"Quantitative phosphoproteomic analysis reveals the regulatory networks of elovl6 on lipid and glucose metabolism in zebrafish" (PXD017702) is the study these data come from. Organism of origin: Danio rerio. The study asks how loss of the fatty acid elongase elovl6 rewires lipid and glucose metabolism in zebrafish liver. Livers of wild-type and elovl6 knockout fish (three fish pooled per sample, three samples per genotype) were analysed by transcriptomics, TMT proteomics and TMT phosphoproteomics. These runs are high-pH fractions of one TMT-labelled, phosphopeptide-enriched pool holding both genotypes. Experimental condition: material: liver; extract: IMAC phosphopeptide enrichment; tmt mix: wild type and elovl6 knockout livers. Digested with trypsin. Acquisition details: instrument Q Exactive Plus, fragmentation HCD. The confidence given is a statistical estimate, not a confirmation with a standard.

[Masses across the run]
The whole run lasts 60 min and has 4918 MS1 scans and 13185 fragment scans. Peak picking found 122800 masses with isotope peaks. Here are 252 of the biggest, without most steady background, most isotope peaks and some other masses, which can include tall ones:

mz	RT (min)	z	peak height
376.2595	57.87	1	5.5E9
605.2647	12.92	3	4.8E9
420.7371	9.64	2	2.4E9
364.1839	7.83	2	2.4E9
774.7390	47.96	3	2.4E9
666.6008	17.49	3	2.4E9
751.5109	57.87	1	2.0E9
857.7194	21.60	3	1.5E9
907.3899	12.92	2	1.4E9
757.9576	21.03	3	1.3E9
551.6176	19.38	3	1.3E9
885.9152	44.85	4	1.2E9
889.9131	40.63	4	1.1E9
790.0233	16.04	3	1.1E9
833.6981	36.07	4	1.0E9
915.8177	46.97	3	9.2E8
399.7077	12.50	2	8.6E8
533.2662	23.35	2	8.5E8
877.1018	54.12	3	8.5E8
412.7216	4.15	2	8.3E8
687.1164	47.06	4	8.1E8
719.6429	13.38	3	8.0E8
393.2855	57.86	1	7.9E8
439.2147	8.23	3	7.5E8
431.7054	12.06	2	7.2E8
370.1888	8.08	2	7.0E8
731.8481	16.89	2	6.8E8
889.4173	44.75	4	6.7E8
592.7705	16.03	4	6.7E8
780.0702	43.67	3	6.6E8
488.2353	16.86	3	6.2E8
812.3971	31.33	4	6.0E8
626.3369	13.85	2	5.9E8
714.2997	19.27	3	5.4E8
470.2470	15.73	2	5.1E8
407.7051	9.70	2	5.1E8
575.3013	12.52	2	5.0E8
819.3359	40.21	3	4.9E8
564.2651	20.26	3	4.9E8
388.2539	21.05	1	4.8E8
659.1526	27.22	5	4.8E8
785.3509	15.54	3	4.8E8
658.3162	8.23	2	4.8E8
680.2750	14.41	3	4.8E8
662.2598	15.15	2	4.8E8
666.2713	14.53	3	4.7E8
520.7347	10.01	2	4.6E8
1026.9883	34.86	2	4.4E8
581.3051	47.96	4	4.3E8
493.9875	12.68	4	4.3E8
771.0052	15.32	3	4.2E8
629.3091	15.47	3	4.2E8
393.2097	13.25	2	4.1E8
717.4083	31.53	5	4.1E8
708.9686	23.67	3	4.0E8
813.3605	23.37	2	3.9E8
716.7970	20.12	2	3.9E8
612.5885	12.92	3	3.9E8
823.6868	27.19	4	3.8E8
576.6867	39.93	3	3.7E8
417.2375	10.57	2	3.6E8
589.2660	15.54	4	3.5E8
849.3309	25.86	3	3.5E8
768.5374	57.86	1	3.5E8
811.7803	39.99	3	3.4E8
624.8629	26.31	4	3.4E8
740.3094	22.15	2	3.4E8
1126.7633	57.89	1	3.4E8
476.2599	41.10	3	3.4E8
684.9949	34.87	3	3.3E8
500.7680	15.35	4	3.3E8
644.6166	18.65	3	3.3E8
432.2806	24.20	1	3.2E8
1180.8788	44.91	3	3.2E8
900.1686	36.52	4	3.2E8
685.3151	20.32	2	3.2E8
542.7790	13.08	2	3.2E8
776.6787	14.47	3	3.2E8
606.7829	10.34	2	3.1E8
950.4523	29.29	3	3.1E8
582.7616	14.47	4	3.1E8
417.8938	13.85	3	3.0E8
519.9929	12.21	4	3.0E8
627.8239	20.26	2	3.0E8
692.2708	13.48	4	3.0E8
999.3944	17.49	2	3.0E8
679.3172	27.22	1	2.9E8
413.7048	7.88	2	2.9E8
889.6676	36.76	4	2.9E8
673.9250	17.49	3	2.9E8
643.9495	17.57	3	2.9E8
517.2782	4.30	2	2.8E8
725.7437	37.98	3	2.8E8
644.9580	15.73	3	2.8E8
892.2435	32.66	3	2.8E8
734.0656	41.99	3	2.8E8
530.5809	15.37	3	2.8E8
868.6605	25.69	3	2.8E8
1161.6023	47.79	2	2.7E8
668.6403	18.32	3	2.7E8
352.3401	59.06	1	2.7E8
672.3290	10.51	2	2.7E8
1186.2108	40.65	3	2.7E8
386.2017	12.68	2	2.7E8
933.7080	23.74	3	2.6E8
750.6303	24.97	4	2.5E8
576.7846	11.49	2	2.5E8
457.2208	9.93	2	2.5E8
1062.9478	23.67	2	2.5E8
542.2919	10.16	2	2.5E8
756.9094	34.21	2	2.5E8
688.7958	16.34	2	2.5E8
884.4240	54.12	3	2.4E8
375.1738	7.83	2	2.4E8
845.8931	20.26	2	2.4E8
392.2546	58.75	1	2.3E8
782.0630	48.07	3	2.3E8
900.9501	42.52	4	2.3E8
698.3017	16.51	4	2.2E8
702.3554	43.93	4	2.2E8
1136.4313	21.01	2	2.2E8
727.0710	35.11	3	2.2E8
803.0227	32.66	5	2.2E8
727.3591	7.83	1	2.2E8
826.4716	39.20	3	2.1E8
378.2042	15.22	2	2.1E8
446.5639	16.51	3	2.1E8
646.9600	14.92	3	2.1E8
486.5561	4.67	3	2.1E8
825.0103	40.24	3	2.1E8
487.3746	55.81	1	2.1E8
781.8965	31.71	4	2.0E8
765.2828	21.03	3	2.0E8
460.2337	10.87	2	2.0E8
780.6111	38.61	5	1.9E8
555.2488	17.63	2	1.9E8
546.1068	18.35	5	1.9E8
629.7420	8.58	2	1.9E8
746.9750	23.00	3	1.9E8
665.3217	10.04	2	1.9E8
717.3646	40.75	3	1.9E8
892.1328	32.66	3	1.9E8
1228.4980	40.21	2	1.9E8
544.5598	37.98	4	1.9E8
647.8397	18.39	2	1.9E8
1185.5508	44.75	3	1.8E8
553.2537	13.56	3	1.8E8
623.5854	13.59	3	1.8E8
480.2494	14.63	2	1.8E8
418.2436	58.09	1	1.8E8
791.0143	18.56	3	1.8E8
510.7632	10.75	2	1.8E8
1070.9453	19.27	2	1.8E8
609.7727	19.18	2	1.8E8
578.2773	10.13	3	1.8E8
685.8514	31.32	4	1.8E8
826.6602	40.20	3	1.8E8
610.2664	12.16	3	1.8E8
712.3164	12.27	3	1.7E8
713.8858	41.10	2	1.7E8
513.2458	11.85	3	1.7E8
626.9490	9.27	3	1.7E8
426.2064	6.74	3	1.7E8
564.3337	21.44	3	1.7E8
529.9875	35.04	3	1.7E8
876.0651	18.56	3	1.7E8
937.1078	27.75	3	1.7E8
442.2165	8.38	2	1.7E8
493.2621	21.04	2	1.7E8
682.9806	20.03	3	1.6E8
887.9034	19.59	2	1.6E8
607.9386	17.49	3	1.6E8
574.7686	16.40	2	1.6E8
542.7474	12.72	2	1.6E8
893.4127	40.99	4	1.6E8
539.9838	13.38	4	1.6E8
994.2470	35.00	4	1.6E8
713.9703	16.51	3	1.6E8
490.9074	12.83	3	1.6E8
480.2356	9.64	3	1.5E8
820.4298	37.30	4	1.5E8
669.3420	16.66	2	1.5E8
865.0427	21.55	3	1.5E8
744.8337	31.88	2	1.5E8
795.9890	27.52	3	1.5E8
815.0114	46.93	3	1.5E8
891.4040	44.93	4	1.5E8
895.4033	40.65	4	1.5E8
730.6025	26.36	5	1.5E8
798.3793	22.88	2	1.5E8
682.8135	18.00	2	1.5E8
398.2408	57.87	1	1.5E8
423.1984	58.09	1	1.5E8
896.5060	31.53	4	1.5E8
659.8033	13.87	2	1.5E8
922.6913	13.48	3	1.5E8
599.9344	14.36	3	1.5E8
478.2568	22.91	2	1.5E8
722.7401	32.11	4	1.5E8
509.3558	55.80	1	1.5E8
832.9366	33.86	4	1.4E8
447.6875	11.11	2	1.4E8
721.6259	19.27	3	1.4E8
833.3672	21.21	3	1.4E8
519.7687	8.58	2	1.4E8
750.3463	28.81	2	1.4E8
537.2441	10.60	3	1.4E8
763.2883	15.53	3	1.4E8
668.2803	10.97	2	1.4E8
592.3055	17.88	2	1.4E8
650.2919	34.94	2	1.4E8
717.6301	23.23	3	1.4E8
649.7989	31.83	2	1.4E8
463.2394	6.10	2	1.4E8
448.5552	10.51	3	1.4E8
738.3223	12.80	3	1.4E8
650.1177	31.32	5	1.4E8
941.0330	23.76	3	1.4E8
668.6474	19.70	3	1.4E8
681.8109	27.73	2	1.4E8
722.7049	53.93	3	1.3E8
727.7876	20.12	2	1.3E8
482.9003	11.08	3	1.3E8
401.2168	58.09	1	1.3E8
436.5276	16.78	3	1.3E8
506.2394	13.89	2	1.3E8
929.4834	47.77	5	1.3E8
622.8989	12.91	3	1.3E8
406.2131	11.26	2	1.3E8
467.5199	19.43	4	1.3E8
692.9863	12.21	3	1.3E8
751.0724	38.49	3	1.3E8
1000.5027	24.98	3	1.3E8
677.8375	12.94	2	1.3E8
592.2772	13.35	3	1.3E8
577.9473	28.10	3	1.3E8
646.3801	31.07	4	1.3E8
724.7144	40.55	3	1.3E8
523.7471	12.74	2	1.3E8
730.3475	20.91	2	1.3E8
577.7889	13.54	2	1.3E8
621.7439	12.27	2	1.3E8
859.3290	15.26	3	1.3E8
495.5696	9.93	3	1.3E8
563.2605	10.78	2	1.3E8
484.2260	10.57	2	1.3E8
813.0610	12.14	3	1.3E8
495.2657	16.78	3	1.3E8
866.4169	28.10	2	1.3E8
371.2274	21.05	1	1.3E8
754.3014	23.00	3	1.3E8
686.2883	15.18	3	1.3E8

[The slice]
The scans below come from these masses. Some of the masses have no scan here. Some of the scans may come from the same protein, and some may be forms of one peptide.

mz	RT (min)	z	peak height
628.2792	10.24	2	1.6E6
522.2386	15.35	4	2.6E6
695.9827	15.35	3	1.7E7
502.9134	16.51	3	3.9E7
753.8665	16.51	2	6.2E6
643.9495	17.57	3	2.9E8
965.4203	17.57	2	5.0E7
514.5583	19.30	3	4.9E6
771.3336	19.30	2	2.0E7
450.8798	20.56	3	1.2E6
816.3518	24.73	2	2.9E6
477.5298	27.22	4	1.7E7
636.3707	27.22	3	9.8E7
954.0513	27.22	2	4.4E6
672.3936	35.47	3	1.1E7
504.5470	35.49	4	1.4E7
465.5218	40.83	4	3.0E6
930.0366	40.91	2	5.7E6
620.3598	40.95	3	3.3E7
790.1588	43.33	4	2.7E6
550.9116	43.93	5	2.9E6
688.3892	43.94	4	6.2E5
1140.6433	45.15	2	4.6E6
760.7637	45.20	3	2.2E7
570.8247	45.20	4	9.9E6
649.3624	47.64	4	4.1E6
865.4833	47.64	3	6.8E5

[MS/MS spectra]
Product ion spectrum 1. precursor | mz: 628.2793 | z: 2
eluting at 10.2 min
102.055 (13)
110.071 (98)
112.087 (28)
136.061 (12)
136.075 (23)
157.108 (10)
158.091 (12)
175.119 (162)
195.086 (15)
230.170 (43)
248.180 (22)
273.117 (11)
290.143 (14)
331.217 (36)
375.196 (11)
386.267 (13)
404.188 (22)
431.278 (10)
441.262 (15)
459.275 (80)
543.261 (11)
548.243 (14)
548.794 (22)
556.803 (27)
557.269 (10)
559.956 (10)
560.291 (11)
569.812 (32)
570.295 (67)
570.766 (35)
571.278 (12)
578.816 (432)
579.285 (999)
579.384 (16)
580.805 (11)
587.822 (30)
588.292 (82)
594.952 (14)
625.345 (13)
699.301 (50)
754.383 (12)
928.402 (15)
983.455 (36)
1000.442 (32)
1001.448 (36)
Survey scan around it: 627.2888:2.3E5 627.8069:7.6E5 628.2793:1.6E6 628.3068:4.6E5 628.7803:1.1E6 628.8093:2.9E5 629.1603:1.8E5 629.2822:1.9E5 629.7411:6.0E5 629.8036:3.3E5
Possible sequences:
1. [TMT6plex]-TQPS[Phospho]ENDR (prob. 99%)
From: Integrin alpha-3 isoform X2 (itga3a, A0A8M9QA60)
Marked peaks:
immonium E	102.055
immonium R-NH3	112.087
y1-H2O	157.108
y1-NH3	158.091
y1	175.119
tag ion	230.170
y2-NH3	273.117
y2	290.143
b1	331.217
y3	404.188
a2	431.278
b2-H2O	441.262
b2	459.275
precursor-H3PO4++	579.285
b4-H3PO4	625.345
y6-H3PO4	699.301
b7-H3PO4	983.455

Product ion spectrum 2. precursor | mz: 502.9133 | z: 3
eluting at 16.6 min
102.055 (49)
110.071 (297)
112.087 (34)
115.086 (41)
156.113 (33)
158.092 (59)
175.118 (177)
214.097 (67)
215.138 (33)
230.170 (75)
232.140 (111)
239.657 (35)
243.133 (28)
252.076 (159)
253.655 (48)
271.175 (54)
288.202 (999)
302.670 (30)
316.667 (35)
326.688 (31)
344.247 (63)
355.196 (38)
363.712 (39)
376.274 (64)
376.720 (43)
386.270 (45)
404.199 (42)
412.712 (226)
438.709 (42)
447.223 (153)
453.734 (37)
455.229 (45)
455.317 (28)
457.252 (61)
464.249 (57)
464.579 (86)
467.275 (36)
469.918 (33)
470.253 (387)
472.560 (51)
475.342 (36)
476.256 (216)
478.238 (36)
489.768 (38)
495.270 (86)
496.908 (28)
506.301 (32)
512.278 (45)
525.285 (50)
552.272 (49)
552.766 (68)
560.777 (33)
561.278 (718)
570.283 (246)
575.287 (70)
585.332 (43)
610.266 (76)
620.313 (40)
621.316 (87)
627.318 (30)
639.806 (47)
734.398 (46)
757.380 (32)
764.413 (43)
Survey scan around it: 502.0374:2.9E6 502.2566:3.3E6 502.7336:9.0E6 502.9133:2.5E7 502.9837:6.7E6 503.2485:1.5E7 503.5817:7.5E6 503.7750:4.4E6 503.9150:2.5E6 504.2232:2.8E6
Possible sequences:
1. [TMT6plex]-RHEGDS[Phospho]LDLR (prob. 99%)
From: Thyroid hormone receptor-associated protein 3b isoform X1 (thrap3b, A0AB32TCL0)
Marked peaks:
immonium E	102.055
immonium H	110.071
immonium R-NH3	112.087
y1-NH3	158.092
y1	175.118
tag ion	230.170
b2-NH3++	253.655
y2-NH3	271.175
y2	288.202
b3++	326.688
b4++	355.196
b1	386.270
b5-NH3++	404.199
b5++	412.712
b6-H3PO4++	447.223
precursor-H3PO4+++	470.253
precursor-H2O+++	496.908
b2-NH3	506.301
b8-H3PO4++	561.278
y5-H3PO4	585.332
b8++	610.266
y7-H3PO4	757.380

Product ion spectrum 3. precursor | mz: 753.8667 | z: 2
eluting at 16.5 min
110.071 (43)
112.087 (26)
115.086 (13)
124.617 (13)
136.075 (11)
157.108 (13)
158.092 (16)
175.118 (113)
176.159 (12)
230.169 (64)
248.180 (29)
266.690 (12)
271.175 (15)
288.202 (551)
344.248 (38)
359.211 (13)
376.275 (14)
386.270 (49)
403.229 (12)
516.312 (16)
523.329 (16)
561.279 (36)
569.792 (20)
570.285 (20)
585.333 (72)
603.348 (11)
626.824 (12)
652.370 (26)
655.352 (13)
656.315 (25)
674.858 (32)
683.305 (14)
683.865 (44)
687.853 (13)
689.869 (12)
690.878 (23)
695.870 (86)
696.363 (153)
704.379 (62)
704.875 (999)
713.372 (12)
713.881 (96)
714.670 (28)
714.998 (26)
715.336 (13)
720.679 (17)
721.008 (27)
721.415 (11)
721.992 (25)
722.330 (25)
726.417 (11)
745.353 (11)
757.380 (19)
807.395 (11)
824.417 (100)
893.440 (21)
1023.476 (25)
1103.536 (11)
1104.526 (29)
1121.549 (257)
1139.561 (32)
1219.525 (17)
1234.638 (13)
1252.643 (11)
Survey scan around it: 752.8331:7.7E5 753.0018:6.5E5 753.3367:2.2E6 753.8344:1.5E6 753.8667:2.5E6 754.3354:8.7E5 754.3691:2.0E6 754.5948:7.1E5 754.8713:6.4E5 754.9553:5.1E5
Same neutral mass as scan 2, at another charge and at about the same time. The peaks in common include that scan's b1, y1 and y2.
Possible sequences:
1. [TMT6plex]-RHEGDS[Phospho]LDLR (prob. 99%)
From: Thyroid hormone receptor-associated protein 3b isoform X1 (thrap3b, A0AB32TCL0)
Marked peaks:
immonium H	110.071
immonium R-NH3	112.087
y1-H2O	157.108
y1-NH3	158.092
y1	175.118
tag ion	230.169
y2-NH3	271.175
y2	288.202
b1	386.270
y3	403.229
y4	516.312
b2	523.329
b8-H3PO4++	561.279
y5-H3PO4	585.333
b3	652.370
y5	683.305
precursor-H3PO4++	704.875
precursor-NH3++	745.353
y7-H3PO4	757.380
b5-NH3	807.395
b5	824.417
b6-H3PO4	893.440
y9-H3PO4	1023.476
b8-H3PO4	1121.549
b8	1219.525
b9-H3PO4	1234.638

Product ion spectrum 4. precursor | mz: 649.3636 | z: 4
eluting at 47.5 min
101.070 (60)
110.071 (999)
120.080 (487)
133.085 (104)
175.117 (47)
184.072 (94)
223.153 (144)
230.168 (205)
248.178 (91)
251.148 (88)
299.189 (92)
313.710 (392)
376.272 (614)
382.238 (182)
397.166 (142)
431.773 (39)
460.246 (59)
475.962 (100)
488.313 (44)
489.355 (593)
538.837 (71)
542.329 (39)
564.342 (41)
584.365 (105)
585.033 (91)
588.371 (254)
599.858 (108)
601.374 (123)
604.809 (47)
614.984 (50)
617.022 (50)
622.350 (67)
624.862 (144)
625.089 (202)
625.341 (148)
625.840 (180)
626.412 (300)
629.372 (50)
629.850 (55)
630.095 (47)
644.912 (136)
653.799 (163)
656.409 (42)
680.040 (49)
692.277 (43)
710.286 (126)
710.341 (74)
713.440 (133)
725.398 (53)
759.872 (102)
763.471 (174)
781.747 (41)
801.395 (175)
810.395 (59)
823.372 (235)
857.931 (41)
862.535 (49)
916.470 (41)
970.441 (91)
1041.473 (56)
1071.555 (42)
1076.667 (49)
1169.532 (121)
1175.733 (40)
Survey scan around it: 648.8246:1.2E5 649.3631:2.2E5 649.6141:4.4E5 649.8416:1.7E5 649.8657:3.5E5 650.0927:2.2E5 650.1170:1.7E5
Possible sequences:
1. [TMT6plex]-S[Phospho]PSELFAQHIVTIVHHIK[TMT6plex] (prob. 99%)
From: Thyroid hormone receptor-associated protein 3b isoform X1 (thrap3b, A0AB32TCL0)
Marked peaks:
immonium Q	101.070
immonium H	110.071
immonium F	120.080
internal-HI-CO	223.153
tag ion	230.168
internal-HI	251.148
y3++	313.710
y1	376.272
y4++	382.238
b1	397.166
y5++	431.773
y10+++	475.962
y6++	488.313
y2	489.355
y7++	538.837
y12+++	542.329
y8++	588.371
b9-H3PO4++	604.809
precursor-H3PO4++++	624.862
y3	626.412
y9++	644.912
b9++	653.799
b4-H2O	692.277
b4	710.286
b10++	710.341
y10++	713.440
b5-H3PO4	725.398
b11++	759.872
y4	763.471
b12-H2O++	801.395
b12++	810.395
b5	823.372
b13-H2O++	857.931
y5	862.535
b14++	916.470
b6	970.441
b7	1041.473
b8-H3PO4	1071.555
y7	1076.667
b8	1169.532
y8	1175.733

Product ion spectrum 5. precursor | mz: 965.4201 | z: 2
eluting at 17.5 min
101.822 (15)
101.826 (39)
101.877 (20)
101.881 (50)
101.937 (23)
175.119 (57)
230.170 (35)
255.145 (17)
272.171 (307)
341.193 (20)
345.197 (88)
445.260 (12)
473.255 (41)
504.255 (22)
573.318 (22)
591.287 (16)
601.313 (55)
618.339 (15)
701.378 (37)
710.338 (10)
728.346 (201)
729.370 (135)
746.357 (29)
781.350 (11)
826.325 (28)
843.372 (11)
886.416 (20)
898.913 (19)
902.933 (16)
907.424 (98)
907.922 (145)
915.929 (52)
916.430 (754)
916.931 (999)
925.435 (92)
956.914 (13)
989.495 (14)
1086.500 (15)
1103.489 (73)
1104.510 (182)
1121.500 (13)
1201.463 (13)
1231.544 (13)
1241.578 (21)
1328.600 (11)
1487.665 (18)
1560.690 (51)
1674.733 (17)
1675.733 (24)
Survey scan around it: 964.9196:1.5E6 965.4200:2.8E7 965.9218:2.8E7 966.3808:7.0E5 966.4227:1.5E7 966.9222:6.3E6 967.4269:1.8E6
Possible sequences:
1. [TMT6plex]-DQQQPYDHSYS[Phospho]PR (prob. 99%)
From: Thyroid hormone receptor-associated protein 3b isoform X1 (thrap3b, A0AB32TCL0)
Marked peaks:
y1	175.119
tag ion	230.170
y2-NH3	255.145
y2	272.171
y3-H3PO4	341.193
b1	345.197
a2	445.260
b2	473.255
y4-H3PO4	504.255
a3	573.318
y5-H3PO4	591.287
b3	601.313
a4	701.378
y6-H3PO4	728.346
b4	729.370
y6	826.325
y7-H3PO4	843.372
precursor-H3PO4++	916.430
precursor-H3PO4++ iso1	916.931
precursor-NH3++	956.914
b6	989.495
b7-H2O	1086.500
y9-H3PO4	1103.489
b7	1104.510
y9	1201.463
y10-H3PO4	1231.544
b8	1241.578
b9	1328.600
y12-H3PO4	1487.665
b11-H3PO4	1560.690

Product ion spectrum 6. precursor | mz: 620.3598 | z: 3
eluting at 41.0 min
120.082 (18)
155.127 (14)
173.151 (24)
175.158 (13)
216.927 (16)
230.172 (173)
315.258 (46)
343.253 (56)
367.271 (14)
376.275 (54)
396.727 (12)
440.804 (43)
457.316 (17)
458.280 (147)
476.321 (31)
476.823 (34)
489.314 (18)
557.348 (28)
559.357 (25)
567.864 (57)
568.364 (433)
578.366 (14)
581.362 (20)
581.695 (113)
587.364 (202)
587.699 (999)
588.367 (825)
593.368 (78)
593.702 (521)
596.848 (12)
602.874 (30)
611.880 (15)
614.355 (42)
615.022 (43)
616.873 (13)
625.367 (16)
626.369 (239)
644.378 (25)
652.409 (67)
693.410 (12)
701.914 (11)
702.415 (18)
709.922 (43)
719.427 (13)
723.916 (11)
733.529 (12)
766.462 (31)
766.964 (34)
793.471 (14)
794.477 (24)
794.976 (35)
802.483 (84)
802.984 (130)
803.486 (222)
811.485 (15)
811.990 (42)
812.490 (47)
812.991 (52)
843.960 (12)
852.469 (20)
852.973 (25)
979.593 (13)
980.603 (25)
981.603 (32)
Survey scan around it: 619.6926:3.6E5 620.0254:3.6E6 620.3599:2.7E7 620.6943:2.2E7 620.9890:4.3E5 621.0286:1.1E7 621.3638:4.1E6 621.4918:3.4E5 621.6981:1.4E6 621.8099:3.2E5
Possible sequences:
1. [TMT6plex]-IDVS[Phospho]PSAFK[TMT6plex]K[TMT6plex] (prob. 85%)
2. [TMT6plex]-IDVSPS[Phospho]AFK[TMT6plex]K[TMT6plex] (prob. 10%)
From: Thyroid hormone receptor-associated protein 3b isoform X1 (thrap3b, A0AB32TCL0)
Marked peaks for the leading candidate:
immonium F	120.082
tag ion	230.172
a1	315.258
b1	343.253
y2++	367.271
y1	376.275
y3++	440.804
b2	458.280
y4++	476.321
y4++ iso1	476.823
b3	557.348
y6-H2O++	559.357
y6++	568.364
precursor-H3PO4+++	587.699
y7-H3PO4++	602.874
precursor-H2O+++	614.355
b4-H3PO4	626.369
y8-H3PO4++	652.409
b9-H3PO4++	693.410
y9-H3PO4++	709.922
y2	733.529

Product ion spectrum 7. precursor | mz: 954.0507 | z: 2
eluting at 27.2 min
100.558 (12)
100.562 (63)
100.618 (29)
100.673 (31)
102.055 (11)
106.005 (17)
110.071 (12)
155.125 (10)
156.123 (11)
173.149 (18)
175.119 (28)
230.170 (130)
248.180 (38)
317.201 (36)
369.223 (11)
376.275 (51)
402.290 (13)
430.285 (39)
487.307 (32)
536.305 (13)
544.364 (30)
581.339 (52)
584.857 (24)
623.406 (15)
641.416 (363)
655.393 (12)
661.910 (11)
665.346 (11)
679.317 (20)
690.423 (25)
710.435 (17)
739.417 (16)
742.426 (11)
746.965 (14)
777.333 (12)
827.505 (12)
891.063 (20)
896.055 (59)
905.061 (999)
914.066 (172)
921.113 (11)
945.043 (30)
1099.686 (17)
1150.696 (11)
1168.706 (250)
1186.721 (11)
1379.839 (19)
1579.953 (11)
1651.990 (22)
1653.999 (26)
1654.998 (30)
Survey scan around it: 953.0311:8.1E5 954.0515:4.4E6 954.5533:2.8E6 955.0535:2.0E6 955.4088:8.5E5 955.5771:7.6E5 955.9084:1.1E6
Possible sequences:
1. [TMT6plex]-SIGPASK[TMT6plex]S[Phospho]PPAK[TMT6plex] (prob. 99%)
From: Thyroid hormone receptor-associated protein 3b isoform X1 (thrap3b, A0AB32TCL0)
Marked peaks:
tag ion	230.170
b1	317.201
y1	376.275
a2	402.290
b2	430.285
b3	487.307
y3	544.364
b8-H3PO4++	584.857
y4-H2O	623.406
y4	641.416
b5	655.393
y9-H3PO4++	661.910
y10-H3PO4++	690.423
y5-H3PO4	710.435
y10++	739.417
b6	742.426
y11-H3PO4++	746.965
precursor-H3PO4++	905.061
precursor-H2O++	945.043
b7	1099.686
b8-H3PO4	1168.706
y10-H3PO4	1379.839

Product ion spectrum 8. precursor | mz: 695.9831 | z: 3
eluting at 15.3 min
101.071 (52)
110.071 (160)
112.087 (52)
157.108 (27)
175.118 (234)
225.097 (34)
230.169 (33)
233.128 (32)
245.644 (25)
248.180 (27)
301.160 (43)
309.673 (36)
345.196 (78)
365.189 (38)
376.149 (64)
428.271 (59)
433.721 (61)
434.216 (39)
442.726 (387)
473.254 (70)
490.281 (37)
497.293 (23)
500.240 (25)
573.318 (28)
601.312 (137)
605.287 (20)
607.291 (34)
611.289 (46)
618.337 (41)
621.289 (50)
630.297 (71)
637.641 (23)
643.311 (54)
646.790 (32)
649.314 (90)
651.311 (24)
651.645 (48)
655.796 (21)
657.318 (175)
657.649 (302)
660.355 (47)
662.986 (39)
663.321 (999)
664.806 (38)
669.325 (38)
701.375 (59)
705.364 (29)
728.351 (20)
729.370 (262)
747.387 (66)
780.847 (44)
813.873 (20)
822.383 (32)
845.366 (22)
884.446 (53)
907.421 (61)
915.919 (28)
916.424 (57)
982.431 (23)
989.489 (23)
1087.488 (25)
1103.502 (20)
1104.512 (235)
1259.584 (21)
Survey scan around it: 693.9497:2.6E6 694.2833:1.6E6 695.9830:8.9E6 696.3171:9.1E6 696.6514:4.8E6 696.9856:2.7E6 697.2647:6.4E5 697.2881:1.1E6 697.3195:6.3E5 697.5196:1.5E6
Relative to scan 5, the neutral mass is about 156.10 Da heavier. Shared peaks include scan 5's b1, b2, b3, b4, b6, b7 and y1. Moved by the same mass: scan 5's y2 to 428.271 (y3 here), y6 to 982.431 (y7 here).
Possible sequences:
1. [TMT6plex]-DQQQPYDHSYS[Phospho]PRR (prob. 99%)
From: Thyroid hormone receptor-associated protein 3b isoform X1 (thrap3b, A0AB32TCL0)
Marked peaks:
immonium Q	101.071
immonium H	110.071
immonium R-NH3	112.087
y1-H2O	157.108
y1	175.118
internal-HS	225.097
tag ion	230.169
b1	345.196
internal-PYD	376.149
y3	428.271
y7-H3PO4++	442.726
b2	473.254
y4-H3PO4	497.293
y8-H3PO4++	500.240
a3	573.318
b3	601.312
b8++	621.289
y10-H3PO4++	630.297
b9-H2O++	655.796
y5-H3PO4	660.355
precursor-H3PO4+++	663.321
b9++	664.806
a4	701.375
b4	729.370
y6-H3PO4	747.387
b11-H3PO4++	780.847
y13-H3PO4++	822.383
y6	845.366
y7-H3PO4	884.446
b13-H3PO4++	907.421
y7	982.431
b6	989.489
b7-NH3	1087.488
b7	1104.512
y10-H3PO4	1259.584

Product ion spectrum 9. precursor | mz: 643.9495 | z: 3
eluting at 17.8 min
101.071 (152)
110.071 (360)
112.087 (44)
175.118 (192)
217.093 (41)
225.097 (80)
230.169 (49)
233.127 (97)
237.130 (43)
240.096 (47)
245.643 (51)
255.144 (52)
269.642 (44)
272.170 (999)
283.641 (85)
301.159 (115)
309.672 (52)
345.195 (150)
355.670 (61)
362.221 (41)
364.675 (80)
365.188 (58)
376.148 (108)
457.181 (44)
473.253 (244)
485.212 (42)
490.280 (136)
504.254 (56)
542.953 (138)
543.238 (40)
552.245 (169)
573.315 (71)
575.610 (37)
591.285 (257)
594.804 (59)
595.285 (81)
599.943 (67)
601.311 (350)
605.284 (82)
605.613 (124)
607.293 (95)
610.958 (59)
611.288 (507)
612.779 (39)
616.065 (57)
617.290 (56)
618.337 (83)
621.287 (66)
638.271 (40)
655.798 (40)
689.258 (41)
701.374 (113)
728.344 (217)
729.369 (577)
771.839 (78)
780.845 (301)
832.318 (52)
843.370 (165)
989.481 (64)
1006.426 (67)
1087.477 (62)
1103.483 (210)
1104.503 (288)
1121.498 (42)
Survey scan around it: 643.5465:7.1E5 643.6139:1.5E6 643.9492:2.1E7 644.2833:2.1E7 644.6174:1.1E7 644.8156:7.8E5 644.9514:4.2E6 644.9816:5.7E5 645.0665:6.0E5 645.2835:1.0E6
Same neutral mass as scan 5, in a different charge state and at about the same time. Recurring here: scan 5's b1, b2, b3, b4, b6, b7, y1 and y2.
Possible sequences:
1. [TMT6plex]-DQQQPYDHSYS[Phospho]PR (prob. 98%)
From: Thyroid hormone receptor-associated protein 3b isoform X1 (thrap3b, A0AB32TCL0)
Marked peaks:
immonium Q	101.071
immonium H	110.071
immonium R-NH3	112.087
y1	175.118
internal-HS	225.097
tag ion	230.169
y2-NH3	255.144
y2	272.170
b1	345.195
y6-H3PO4++	364.675
internal-PYD	376.148
b2	473.253
y4-H3PO4	504.254
y9-H3PO4++	552.245
a3	573.315
y5-H3PO4	591.285
b3	601.311
precursor-H3PO4+++	611.288
b8-NH3++	612.779
b8++	621.287
precursor-NH3+++	638.271
b9-H2O++	655.798
y5	689.258
a4	701.374
y6-H3PO4	728.344
b4	729.369
b11-H3PO4++	780.845
y7-H3PO4	843.370
b6	989.481
y8-H3PO4	1006.426
b7-NH3	1087.477
y9-H3PO4	1103.483
b7	1104.503

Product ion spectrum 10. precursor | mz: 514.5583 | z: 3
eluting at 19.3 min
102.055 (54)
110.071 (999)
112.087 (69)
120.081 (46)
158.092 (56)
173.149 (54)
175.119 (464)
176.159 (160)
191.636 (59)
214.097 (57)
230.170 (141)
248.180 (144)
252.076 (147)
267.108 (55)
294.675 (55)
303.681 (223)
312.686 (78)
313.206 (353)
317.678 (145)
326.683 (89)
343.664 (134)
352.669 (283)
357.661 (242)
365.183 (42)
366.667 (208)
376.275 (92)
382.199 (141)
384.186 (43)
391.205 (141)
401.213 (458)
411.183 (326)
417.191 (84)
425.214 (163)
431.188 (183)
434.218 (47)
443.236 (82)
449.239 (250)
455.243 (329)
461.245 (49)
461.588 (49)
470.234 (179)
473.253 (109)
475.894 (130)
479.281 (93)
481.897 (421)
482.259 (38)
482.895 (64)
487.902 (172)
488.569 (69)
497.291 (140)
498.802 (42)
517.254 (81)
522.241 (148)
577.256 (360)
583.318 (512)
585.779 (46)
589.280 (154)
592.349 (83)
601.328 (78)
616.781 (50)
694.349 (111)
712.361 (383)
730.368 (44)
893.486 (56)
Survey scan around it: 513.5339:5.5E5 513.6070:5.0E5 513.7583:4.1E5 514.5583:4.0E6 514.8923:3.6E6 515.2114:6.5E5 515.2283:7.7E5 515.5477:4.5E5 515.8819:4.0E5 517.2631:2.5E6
Possible sequences:
1. [TMT6plex]-T[Phospho]PSHELS[Phospho]PER (prob. 99%)
From: Thyroid hormone receptor-associated protein 3b isoform X1 (thrap3b, A0AB32TCL0)
Marked peaks:
immonium E	102.055
immonium H	110.071
immonium R-NH3	112.087
y1-NH3	158.092
y1	175.119
tag ion	230.170
internal-HE	267.108
b4-H3PO4++	317.678
b4-H2O++	357.661
b4++	366.667
b5-H3PO4++	382.199
y3-NH3	384.186
y3	401.213
b1	411.183
y7-H3PO4++	425.214
b5++	431.188
y4-H3PO4	470.234
precursor-H3PO4+++	481.897
b3-H3PO4	497.291
y9-H3PO4++	517.254
b7-H3PO4++	522.241
b3-H2O	577.256
y5-H3PO4	583.318
y6-H3PO4	712.361

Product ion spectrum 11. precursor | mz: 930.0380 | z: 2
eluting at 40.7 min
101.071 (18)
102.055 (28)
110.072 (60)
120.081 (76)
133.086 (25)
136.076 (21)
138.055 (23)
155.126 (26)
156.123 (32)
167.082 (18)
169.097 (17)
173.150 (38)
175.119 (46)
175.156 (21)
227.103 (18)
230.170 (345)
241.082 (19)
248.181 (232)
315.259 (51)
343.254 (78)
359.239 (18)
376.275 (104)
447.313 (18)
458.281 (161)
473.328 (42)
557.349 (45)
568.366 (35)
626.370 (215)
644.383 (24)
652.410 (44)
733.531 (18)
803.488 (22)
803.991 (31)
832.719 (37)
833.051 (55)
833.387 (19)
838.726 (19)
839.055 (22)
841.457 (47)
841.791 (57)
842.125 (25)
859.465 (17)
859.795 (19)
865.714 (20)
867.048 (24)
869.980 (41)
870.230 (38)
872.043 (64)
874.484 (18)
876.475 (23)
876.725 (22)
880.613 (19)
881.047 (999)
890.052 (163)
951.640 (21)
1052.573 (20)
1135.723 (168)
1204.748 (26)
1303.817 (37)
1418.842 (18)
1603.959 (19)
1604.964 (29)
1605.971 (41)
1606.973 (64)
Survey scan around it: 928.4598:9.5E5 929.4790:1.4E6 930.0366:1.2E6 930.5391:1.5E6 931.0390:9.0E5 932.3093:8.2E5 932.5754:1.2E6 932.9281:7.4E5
The same neutral mass as scan 6, in a different charge state and at about the same time. Recurring here: scan 6's b1, b2, b3, y1, y2 and y6++.
Possible sequences:
1. [TMT6plex]-IDVS[Phospho]PSAFK[TMT6plex]K[TMT6plex] (prob. 99%)
From: Thyroid hormone receptor-associated protein 3b isoform X1 (thrap3b, A0AB32TCL0)
Marked peaks:
immonium F	120.081
tag ion	230.170
a1	315.259
b1	343.254
y1	376.275
b2	458.281
b3	557.349
y6++	568.366
b4-H3PO4	626.370
y8-H3PO4++	652.410
y2	733.531
precursor-H3PO4++	881.047
y4	951.640
y6	1135.723
y7-H3PO4	1204.748
y8-H3PO4	1303.817
y9-H3PO4	1418.842

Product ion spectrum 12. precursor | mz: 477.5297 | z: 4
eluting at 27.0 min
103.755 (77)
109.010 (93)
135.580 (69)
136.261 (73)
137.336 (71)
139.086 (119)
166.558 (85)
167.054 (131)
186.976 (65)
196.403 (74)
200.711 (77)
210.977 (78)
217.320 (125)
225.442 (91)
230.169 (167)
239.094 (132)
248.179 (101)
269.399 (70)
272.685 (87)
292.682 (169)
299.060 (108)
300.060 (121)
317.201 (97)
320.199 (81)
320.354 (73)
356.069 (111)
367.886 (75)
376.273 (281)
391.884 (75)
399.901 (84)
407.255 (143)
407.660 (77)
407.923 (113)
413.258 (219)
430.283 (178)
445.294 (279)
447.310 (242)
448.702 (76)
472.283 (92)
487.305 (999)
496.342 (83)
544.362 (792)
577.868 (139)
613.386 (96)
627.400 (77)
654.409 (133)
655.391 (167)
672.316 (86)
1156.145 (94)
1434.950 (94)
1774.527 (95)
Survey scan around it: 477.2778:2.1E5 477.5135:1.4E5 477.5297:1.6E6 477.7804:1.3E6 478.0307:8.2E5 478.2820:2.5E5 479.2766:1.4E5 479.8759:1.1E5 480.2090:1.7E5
The same neutral mass as scan 7, in a different charge state and at about the same time. Recurring here: scan 7's b1, b2, b3, b5, y1 and y3.
Possible sequences:
1. [TMT6plex]-SIGPASK[TMT6plex]S[Phospho]PPAK[TMT6plex] (prob. 90%)
2. [TMT6plex]-SIGPAS[Phospho]K[TMT6plex]SPPAK[TMT6plex] (prob. 10%)
From: Thyroid hormone receptor-associated protein 3b isoform X1 (thrap3b, A0AB32TCL0)
Marked peaks for the leading candidate:
tag ion	230.169
y3++	272.685
b1	317.201
y1	376.273
b2	430.283
internal-SK[TMT6plex]	445.294
y2	447.310
b3	487.305
y3	544.362
y7-H3PO4++	577.868
y8-H3PO4++	613.386
a5	627.400
b5	655.391

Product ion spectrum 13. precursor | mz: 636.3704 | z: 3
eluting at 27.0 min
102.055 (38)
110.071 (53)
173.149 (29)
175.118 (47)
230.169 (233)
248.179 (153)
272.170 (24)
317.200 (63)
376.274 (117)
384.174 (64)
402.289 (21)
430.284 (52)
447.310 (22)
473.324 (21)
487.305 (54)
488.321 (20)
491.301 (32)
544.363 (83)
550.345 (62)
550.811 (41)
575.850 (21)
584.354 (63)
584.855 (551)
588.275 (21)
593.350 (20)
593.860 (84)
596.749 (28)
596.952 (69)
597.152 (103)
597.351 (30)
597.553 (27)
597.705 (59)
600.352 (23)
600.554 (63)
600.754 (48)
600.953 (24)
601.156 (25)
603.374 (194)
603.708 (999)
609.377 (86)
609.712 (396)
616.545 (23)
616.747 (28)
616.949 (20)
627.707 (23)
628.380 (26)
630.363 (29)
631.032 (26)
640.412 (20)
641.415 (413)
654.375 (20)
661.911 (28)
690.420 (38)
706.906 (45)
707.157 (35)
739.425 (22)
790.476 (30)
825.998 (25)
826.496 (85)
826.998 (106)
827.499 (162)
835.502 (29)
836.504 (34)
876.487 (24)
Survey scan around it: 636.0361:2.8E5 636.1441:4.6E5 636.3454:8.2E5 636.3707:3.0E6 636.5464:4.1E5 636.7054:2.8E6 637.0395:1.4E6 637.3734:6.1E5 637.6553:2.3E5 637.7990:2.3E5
Same neutral mass as scan 12, in a different charge state and at about the same time. Shared peaks include scan 12's b1, b2, b3, y1, y2 and y3.
Possible sequences:
1. [TMT6plex]-SIGPASK[TMT6plex]S[Phospho]PPAK[TMT6plex] (prob. 98%)
From: Thyroid hormone receptor-associated protein 3b isoform X1 (thrap3b, A0AB32TCL0)
Marked peaks:
tag ion	230.169
b1	317.200
y1	376.274
a2	402.289
b2	430.284
y2	447.310
b3	487.305
y3	544.363
b7++	550.345
b4	584.354
b8-H3PO4++	584.855
precursor-H3PO4+++	603.708
precursor-H2O+++	630.363
y4	641.415
y9-H3PO4++	661.911
y10-H3PO4++	690.420

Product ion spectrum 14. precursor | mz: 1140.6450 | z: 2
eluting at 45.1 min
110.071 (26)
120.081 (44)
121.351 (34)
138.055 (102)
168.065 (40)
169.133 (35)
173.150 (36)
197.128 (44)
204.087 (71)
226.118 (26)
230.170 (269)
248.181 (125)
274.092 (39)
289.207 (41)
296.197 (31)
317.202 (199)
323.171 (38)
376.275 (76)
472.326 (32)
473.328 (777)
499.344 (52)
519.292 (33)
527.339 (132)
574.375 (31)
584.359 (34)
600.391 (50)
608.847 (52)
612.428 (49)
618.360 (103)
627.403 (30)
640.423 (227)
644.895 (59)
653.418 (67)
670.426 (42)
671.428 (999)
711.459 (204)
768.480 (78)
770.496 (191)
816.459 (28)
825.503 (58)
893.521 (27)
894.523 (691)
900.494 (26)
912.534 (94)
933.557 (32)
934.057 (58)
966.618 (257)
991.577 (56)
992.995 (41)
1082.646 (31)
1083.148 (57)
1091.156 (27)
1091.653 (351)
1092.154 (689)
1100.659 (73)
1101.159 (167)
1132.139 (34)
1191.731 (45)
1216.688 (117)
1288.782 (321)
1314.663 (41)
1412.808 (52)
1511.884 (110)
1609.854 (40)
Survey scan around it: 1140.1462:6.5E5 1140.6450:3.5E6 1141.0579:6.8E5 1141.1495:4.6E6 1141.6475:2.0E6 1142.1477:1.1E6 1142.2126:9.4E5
Possible sequences:
1. [TMT6plex]-SPLLAGGS[Phospho]PPQPVVPTPK[TMT6plex] (prob. 99%)
From: Nucleoporin NUP35 (nup35, Q6P6X9)
Marked peaks:
internal-PV-CO	169.133
internal-PV	197.128
internal-PQ	226.118
tag ion	230.170
a1	289.207
internal-PVV	296.197
b1	317.202
internal-PPQ	323.171
y1	376.275
y2	473.328
a3	499.344
internal-PPQPV	519.292
b3	527.339
y3	574.375
a4	612.428
internal-PPQPVV	618.360
b4	640.423
y10++	644.895
y4-H2O	653.418
y4	671.428
b5	711.459
b6	768.480
y5	770.496
b7	825.503
b8-H3PO4	894.523
y17-H3PO4++	933.557
y17-H3PO4++ iso1	934.057
y7	966.618
b9-H3PO4	991.577
precursor-H3PO4++	1091.653
precursor-H3PO4++ iso1	1092.154
y9	1191.731
b11-H3PO4	1216.688
y10	1288.782
b11	1314.663
b13-H3PO4	1412.808
b14-H3PO4	1511.884
b14	1609.854

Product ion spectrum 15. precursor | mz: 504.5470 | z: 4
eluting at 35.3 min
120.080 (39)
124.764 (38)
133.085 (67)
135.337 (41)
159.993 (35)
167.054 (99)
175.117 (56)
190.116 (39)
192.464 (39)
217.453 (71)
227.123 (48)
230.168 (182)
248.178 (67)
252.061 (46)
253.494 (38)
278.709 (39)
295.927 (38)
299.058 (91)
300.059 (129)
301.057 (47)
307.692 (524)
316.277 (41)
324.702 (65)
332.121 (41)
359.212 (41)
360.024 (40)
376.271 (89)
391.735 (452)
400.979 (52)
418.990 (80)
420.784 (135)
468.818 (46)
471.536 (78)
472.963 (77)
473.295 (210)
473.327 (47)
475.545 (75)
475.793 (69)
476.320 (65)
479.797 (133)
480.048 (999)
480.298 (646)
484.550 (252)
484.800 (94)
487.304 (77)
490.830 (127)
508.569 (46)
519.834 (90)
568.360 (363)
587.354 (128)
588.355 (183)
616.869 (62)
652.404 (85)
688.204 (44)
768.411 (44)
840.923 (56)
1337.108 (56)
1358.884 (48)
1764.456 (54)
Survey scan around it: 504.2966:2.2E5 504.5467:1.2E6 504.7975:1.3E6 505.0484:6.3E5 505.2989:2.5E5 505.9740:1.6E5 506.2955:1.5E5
Against scan 6, this peptide measures about 156.10 Da heavier. Recurring here: scan 6's y1, y4++ and y6++.
Possible sequences:
1. [TMT6plex]-RIDVS[Phospho]PSAFK[TMT6plex]K[TMT6plex] (prob. 99%)
From: Thyroid hormone receptor-associated protein 3b isoform X1 (thrap3b, A0AB32TCL0)
Marked peaks:
immonium F	120.080
tag ion	230.168
b3++	307.692
y1	376.271
b5-H3PO4++	391.735
y4++	476.320
precursor-H3PO4++++	480.048
precursor-H3PO4++++ iso1	480.298
y5++	519.834
y6++	568.360
y8-H3PO4++	652.404

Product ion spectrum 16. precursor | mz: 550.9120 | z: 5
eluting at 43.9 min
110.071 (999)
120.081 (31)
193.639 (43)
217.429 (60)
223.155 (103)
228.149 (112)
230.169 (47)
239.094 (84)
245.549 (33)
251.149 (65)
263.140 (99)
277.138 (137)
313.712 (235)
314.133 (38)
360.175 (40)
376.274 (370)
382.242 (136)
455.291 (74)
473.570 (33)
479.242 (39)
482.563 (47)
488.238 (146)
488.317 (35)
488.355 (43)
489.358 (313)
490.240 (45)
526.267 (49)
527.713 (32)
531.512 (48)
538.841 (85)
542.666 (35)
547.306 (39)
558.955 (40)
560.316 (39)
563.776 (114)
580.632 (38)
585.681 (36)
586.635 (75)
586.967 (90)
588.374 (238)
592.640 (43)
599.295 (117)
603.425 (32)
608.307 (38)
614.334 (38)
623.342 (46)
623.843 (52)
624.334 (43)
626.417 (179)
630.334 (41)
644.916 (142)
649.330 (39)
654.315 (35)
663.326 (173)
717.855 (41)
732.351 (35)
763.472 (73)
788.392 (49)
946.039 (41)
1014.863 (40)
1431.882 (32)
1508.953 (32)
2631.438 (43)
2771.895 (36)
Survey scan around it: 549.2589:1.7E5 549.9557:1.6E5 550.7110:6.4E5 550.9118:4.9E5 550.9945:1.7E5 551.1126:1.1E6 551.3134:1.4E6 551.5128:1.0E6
Against scan 4, the neutral mass is about 156.10 Da heavier. The peaks in common include that scan's y3, y3++, y4, y4++, y6++, y7++, y8++ and y9++. Moved by the same mass, divided by the ion's charge: that scan's b10++ to 788.392 (b11++ here).
Possible sequences:
1. [TMT6plex]-RS[Phospho]PSELFAQHIVTIVHHIK[TMT6plex] (prob. 98%)
From: Thyroid hormone receptor-associated protein 3b isoform X1 (thrap3b, A0AB32TCL0)
Marked peaks:
immonium H	110.071
immonium F	120.081
b1++	193.639
internal-HI-CO	223.155
b2-H3PO4++	228.149
tag ion	230.169
internal-HI	251.149
b2++	277.138
y3++	313.712
internal-PSE	314.133
b4-H2O++	360.175
y1	376.274
y4++	382.242
b2-H3PO4	455.291
b10+++	488.238
y6++	488.317
y2	489.358
b6++	490.240
y7++	538.841
precursor-H2O^5	547.306
b12+++	558.955
b7++	563.776
y8++	588.374
b13+++	592.640
b8++	599.295
b9-H3PO4++	614.334
y3	626.417
b14+++	630.334
y9++	644.916
b9-H2O++	654.315
b9++	663.326
y4	763.472
b11++	788.392

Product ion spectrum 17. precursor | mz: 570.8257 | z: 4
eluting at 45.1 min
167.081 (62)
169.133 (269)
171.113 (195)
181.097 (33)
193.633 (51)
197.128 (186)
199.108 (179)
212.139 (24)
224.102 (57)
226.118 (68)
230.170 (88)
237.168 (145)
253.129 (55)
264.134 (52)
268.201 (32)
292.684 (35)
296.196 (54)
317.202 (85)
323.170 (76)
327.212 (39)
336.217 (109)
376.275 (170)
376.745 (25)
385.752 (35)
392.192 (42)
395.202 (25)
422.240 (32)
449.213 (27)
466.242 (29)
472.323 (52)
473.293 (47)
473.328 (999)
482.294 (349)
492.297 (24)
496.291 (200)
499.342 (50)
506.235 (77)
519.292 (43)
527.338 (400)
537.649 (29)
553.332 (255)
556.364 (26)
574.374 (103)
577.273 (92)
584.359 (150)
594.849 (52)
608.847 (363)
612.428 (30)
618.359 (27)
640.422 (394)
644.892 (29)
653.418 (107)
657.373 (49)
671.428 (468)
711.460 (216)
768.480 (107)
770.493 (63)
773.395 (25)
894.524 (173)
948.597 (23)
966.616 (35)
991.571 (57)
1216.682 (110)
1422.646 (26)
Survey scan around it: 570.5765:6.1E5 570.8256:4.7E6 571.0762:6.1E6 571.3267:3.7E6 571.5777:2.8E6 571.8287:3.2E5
The same neutral mass as scan 14, in a different charge state and at about the same time. Recurring here: that scan's b6, y1, y2, y3, y4, y5, y7 and y10++.
Possible sequences:
1. [TMT6plex]-SPLLAGGS[Phospho]PPQPVVPTPK[TMT6plex] (prob. 99%)
From: Nucleoporin NUP35 (nup35, Q6P6X9)
Marked peaks:
internal-PV-CO	169.133
internal-PT-CO	171.113
internal-PT-H2O	181.097
internal-PV	197.128
internal-PT	199.108
internal-PQ	226.118
tag ion	230.170
y2++	237.168
internal-PVV	296.196
b1	317.202
internal-PPQ	323.170
y4-H2O++	327.212
y4++	336.217
y1	376.275
y5-H2O++	376.745
y5++	385.752
internal-PQPV	422.240
y2	473.328
a3	499.342
internal-PPQPV	519.292
b3	527.338
y3-H2O	556.364
y3	574.374
a4	612.428
internal-PPQPVV	618.359
b4	640.422
y10++	644.892
y4-H2O	653.418
y4	671.428
b5	711.460
b6	768.480
y5	770.493
b8-H3PO4	894.524
y7-H2O	948.597
y7	966.616
b9-H3PO4	991.571
b11-H3PO4	1216.682

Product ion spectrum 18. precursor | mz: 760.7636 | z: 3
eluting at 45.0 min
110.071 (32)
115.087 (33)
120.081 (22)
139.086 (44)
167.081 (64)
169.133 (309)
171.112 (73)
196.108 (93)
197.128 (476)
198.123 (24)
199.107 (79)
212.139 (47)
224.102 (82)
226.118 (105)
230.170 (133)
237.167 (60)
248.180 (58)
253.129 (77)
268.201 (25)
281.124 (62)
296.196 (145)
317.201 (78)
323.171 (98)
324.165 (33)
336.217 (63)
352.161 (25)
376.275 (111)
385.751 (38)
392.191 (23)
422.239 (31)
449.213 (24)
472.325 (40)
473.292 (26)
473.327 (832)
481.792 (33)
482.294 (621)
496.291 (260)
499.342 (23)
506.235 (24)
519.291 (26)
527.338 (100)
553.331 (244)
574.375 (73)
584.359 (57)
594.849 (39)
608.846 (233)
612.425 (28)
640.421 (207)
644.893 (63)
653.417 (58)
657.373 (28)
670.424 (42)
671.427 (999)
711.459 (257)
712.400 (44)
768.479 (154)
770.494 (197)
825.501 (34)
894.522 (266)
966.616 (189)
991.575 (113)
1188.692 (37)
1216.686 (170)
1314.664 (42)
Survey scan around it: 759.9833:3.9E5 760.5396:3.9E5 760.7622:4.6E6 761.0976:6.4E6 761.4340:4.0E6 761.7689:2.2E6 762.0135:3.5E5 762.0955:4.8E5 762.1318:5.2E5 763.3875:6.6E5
The same neutral mass as scan 17, in a different charge state and at about the same time. The peaks in common include scan 17's y2++, y3, y4, y4++, y5, y5++, y7 and y10++.
Possible sequences:
1. [TMT6plex]-SPLLAGGS[Phospho]PPQPVVPTPK[TMT6plex] (prob. 99%)
From: Nucleoporin NUP35 (nup35, Q6P6X9)
Marked peaks:
internal-PV-CO	169.133
internal-PT-CO	171.112
internal-PV	197.128
internal-PQ-CO	198.123
internal-PT	199.107
internal-PQ	226.118
tag ion	230.170
y2++	237.167
internal-PVV	296.196
b1	317.201
internal-PPQ	323.171
y4++	336.217
y1	376.275
y5++	385.751
internal-PQPV	422.239
y2	473.327
a3	499.342
internal-PPQPV	519.291
b3	527.338
y3	574.375
a4	612.425
b4	640.421
y10++	644.893
y4-H2O	653.417
y4	671.427
b5	711.459
b6	768.479
y5	770.494
b7	825.501
b8-H3PO4	894.522
y7	966.616
b9-H3PO4	991.575
b11-H3PO4	1216.686
b11	1314.664

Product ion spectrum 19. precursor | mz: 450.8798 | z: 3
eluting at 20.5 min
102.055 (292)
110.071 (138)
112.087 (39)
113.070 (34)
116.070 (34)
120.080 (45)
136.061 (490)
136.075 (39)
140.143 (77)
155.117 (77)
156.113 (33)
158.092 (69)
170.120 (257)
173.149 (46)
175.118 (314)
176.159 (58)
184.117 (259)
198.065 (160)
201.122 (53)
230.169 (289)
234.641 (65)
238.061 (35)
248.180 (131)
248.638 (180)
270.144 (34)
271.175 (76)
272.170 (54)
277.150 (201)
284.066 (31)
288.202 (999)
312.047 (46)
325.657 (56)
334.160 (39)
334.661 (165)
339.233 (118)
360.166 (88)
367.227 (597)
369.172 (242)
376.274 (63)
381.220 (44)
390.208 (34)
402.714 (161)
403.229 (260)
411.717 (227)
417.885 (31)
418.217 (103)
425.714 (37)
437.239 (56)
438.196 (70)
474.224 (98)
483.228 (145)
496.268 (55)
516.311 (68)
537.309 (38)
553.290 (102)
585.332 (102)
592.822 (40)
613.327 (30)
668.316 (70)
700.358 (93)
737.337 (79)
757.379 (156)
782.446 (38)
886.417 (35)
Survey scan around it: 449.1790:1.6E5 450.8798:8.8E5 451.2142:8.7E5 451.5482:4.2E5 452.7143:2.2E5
Compared with scan 2, the neutral mass is about 156.10 Da lighter. Shared peaks include scan 2's y1 and y2. Shifted by that mass, divided by the ion's charge: that scan's b3++ to 248.638 (b2++ here), b4++ to 277.150 (b3++ here), b5++ to 334.661 (b4++ here).
Possible sequences:
1. [TMT6plex]-HEGDS[Phospho]LDLR (prob. 99%)
From: Thyroid hormone receptor-associated protein 3b isoform X1 (thrap3b, A0AB32TCL0)
Marked peaks:
immonium E	102.055
immonium H	110.071
immonium R-NH3	112.087
y1-NH3	158.092
y1	175.118
b1++	184.117
tag ion	230.169
b2++	248.638
y2-NH3	271.175
b3++	277.150
y2	288.202
b4-H2O++	325.657
b4++	334.661
a1	339.233
b1	367.227
b5-H3PO4++	369.172
y3	403.229
precursor-H3PO4+++	418.217
b6-H3PO4++	425.714
b7-H3PO4++	483.228
b2	496.268
y4	516.311
b3	553.290
y5-H3PO4	585.332
b4	668.316
y6-H3PO4	700.358
b5-H3PO4	737.337
y7-H3PO4	757.379
y8-H3PO4	886.417

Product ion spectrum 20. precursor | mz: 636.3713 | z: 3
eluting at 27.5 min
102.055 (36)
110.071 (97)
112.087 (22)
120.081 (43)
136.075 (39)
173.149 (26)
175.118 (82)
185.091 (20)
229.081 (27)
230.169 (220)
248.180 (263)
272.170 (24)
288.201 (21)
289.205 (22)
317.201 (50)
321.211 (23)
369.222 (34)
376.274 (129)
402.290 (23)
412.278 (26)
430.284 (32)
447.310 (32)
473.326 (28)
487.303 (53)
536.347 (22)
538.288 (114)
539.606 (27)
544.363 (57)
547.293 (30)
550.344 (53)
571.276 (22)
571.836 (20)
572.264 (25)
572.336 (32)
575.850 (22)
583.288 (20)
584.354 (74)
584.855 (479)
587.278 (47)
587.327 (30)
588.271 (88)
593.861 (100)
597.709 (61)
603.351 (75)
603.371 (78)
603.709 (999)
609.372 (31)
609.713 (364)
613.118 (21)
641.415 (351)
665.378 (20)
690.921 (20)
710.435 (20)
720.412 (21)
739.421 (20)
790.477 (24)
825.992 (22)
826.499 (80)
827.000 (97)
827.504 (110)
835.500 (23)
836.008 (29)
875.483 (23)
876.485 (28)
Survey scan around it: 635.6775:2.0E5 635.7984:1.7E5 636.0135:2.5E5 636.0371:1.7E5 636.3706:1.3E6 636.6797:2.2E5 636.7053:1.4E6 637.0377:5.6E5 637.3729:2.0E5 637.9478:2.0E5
Same neutral mass as scan 12, at another charge and at about the same time. Recurring here: that scan's b1, b2, b3, y1, y2 and y3.
Possible sequences:
1. [TMT6plex]-SIGPASK[TMT6plex]S[Phospho]PPAK[TMT6plex] (prob. 98%)
From: Thyroid hormone receptor-associated protein 3b isoform X1 (thrap3b, A0AB32TCL0)
Marked peaks:
tag ion	230.169
a1	289.205
b1	317.201
y4++	321.211
y1	376.274
a2	402.290
b2-H2O	412.278
b2	430.284
y2	447.310
b3	487.303
y3	544.363
b7++	550.344
b4	584.354
b8-H3PO4++	584.855
precursor-H3PO4+++	603.709
y4	641.415
y5-H3PO4	710.435

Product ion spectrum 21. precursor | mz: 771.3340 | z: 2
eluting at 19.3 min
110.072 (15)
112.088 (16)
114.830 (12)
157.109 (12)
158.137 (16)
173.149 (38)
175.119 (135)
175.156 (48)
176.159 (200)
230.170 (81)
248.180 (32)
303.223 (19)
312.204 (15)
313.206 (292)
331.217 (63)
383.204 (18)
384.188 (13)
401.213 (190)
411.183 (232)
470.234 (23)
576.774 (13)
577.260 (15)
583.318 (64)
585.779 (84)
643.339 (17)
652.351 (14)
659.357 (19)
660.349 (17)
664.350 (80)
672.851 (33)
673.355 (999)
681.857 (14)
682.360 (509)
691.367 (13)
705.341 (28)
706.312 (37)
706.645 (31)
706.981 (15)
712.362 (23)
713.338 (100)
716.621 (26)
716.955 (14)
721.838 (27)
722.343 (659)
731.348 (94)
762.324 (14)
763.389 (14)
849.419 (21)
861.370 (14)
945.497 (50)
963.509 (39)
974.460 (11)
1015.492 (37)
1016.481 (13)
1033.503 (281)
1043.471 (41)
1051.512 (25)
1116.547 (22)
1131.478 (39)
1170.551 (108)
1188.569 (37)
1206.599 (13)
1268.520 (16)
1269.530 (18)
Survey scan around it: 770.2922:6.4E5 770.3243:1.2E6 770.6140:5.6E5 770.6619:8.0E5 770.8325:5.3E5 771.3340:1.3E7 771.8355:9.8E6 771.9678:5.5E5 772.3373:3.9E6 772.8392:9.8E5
The same neutral mass as scan 10, in a different charge state and at about the same time. Shared peaks include scan 10's b1, y1 and y3.
Possible sequences:
1. [TMT6plex]-T[Phospho]PSHELS[Phospho]PER (prob. 99%)
From: Thyroid hormone receptor-associated protein 3b isoform X1 (thrap3b, A0AB32TCL0)
Marked peaks:
immonium H	110.072
immonium R-NH3	112.088
y1-H2O	157.109
y1	175.119
tag ion	230.170
y3-H2O	383.204
y3-NH3	384.188
y3	401.213
b1	411.183
y4-H3PO4	470.234
b3-H2O	577.260
y5-H3PO4	583.318
y6-H3PO4	712.362
precursor-H3PO4++	722.343
precursor-H2O++	762.324
b5-H3PO4	763.389
y7-H3PO4	849.419
b5	861.370
b6	974.460
y9-H3PO4	1033.503
b7-H3PO4	1043.471
y9	1131.478

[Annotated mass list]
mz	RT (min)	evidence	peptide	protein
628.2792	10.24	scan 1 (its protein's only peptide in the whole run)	[TMT6plex]-TQPS[Phospho]ENDR	itga3a (rests on one peptide)
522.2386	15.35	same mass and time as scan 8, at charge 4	[TMT6plex]-DQQQPYDHSYS[Phospho]PRR	thrap3b
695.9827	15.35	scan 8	[TMT6plex]-DQQQPYDHSYS[Phospho]PRR	thrap3b
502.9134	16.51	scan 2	[TMT6plex]-RHEGDS[Phospho]LDLR	thrap3b
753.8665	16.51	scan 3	[TMT6plex]-RHEGDS[Phospho]LDLR	thrap3b
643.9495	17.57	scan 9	[TMT6plex]-DQQQPYDHSYS[Phospho]PR	thrap3b
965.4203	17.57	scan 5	[TMT6plex]-DQQQPYDHSYS[Phospho]PR	thrap3b
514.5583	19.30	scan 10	[TMT6plex]-T[Phospho]PSHELS[Phospho]PER	thrap3b
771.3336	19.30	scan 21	[TMT6plex]-T[Phospho]PSHELS[Phospho]PER	thrap3b
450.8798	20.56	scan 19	[TMT6plex]-HEGDS[Phospho]LDLR	thrap3b
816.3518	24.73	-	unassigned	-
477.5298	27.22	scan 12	[TMT6plex]-SIGPASK[TMT6plex]S[Phospho]PPAK[TMT6plex] (site uncertain)	thrap3b
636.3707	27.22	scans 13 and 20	[TMT6plex]-SIGPASK[TMT6plex]S[Phospho]PPAK[TMT6plex]	thrap3b
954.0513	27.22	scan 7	[TMT6plex]-SIGPASK[TMT6plex]S[Phospho]PPAK[TMT6plex]	thrap3b
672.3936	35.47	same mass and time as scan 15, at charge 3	[TMT6plex]-RIDVS[Phospho]PSAFK[TMT6plex]K[TMT6plex]	thrap3b
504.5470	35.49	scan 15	[TMT6plex]-RIDVS[Phospho]PSAFK[TMT6plex]K[TMT6plex]	thrap3b
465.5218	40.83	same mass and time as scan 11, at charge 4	[TMT6plex]-IDVS[Phospho]PSAFK[TMT6plex]K[TMT6plex]	thrap3b
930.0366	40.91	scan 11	[TMT6plex]-IDVS[Phospho]PSAFK[TMT6plex]K[TMT6plex]	thrap3b
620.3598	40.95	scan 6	[TMT6plex]-IDVS[Phospho]PSAFK[TMT6plex]K[TMT6plex] (site uncertain)	thrap3b
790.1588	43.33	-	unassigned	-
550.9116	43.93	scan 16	[TMT6plex]-RS[Phospho]PSELFAQHIVTIVHHIK[TMT6plex]	thrap3b
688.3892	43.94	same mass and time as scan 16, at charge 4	[TMT6plex]-RS[Phospho]PSELFAQHIVTIVHHIK[TMT6plex]	thrap3b
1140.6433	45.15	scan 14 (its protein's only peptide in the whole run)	[TMT6plex]-SPLLAGGS[Phospho]PPQPVVPTPK[TMT6plex]	nup35 (rests on one peptide)
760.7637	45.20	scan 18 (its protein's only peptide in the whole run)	[TMT6plex]-SPLLAGGS[Phospho]PPQPVVPTPK[TMT6plex]	nup35 (rests on one peptide)
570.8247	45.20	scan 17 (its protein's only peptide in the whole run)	[TMT6plex]-SPLLAGGS[Phospho]PPQPVVPTPK[TMT6plex]	nup35 (rests on one peptide)
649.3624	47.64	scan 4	[TMT6plex]-S[Phospho]PSELFAQHIVTIVHHIK[TMT6plex]	thrap3b
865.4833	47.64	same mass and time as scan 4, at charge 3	[TMT6plex]-S[Phospho]PSELFAQHIVTIVHHIK[TMT6plex]	thrap3b

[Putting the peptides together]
- Scans 2, 3, 4, 5, 6, 7, 8, 9, 10, 11, 12, 13, 15, 16, 19, 20 and 21: 10 peptides of Thyroid hormone receptor-associated protein 3b isoform X1 (thrap3b, A0AB32TCL0). These scans cover residues 132-145, 270-281, 548-566, 605-615, 634-643 and 666-675 of its 898 residues.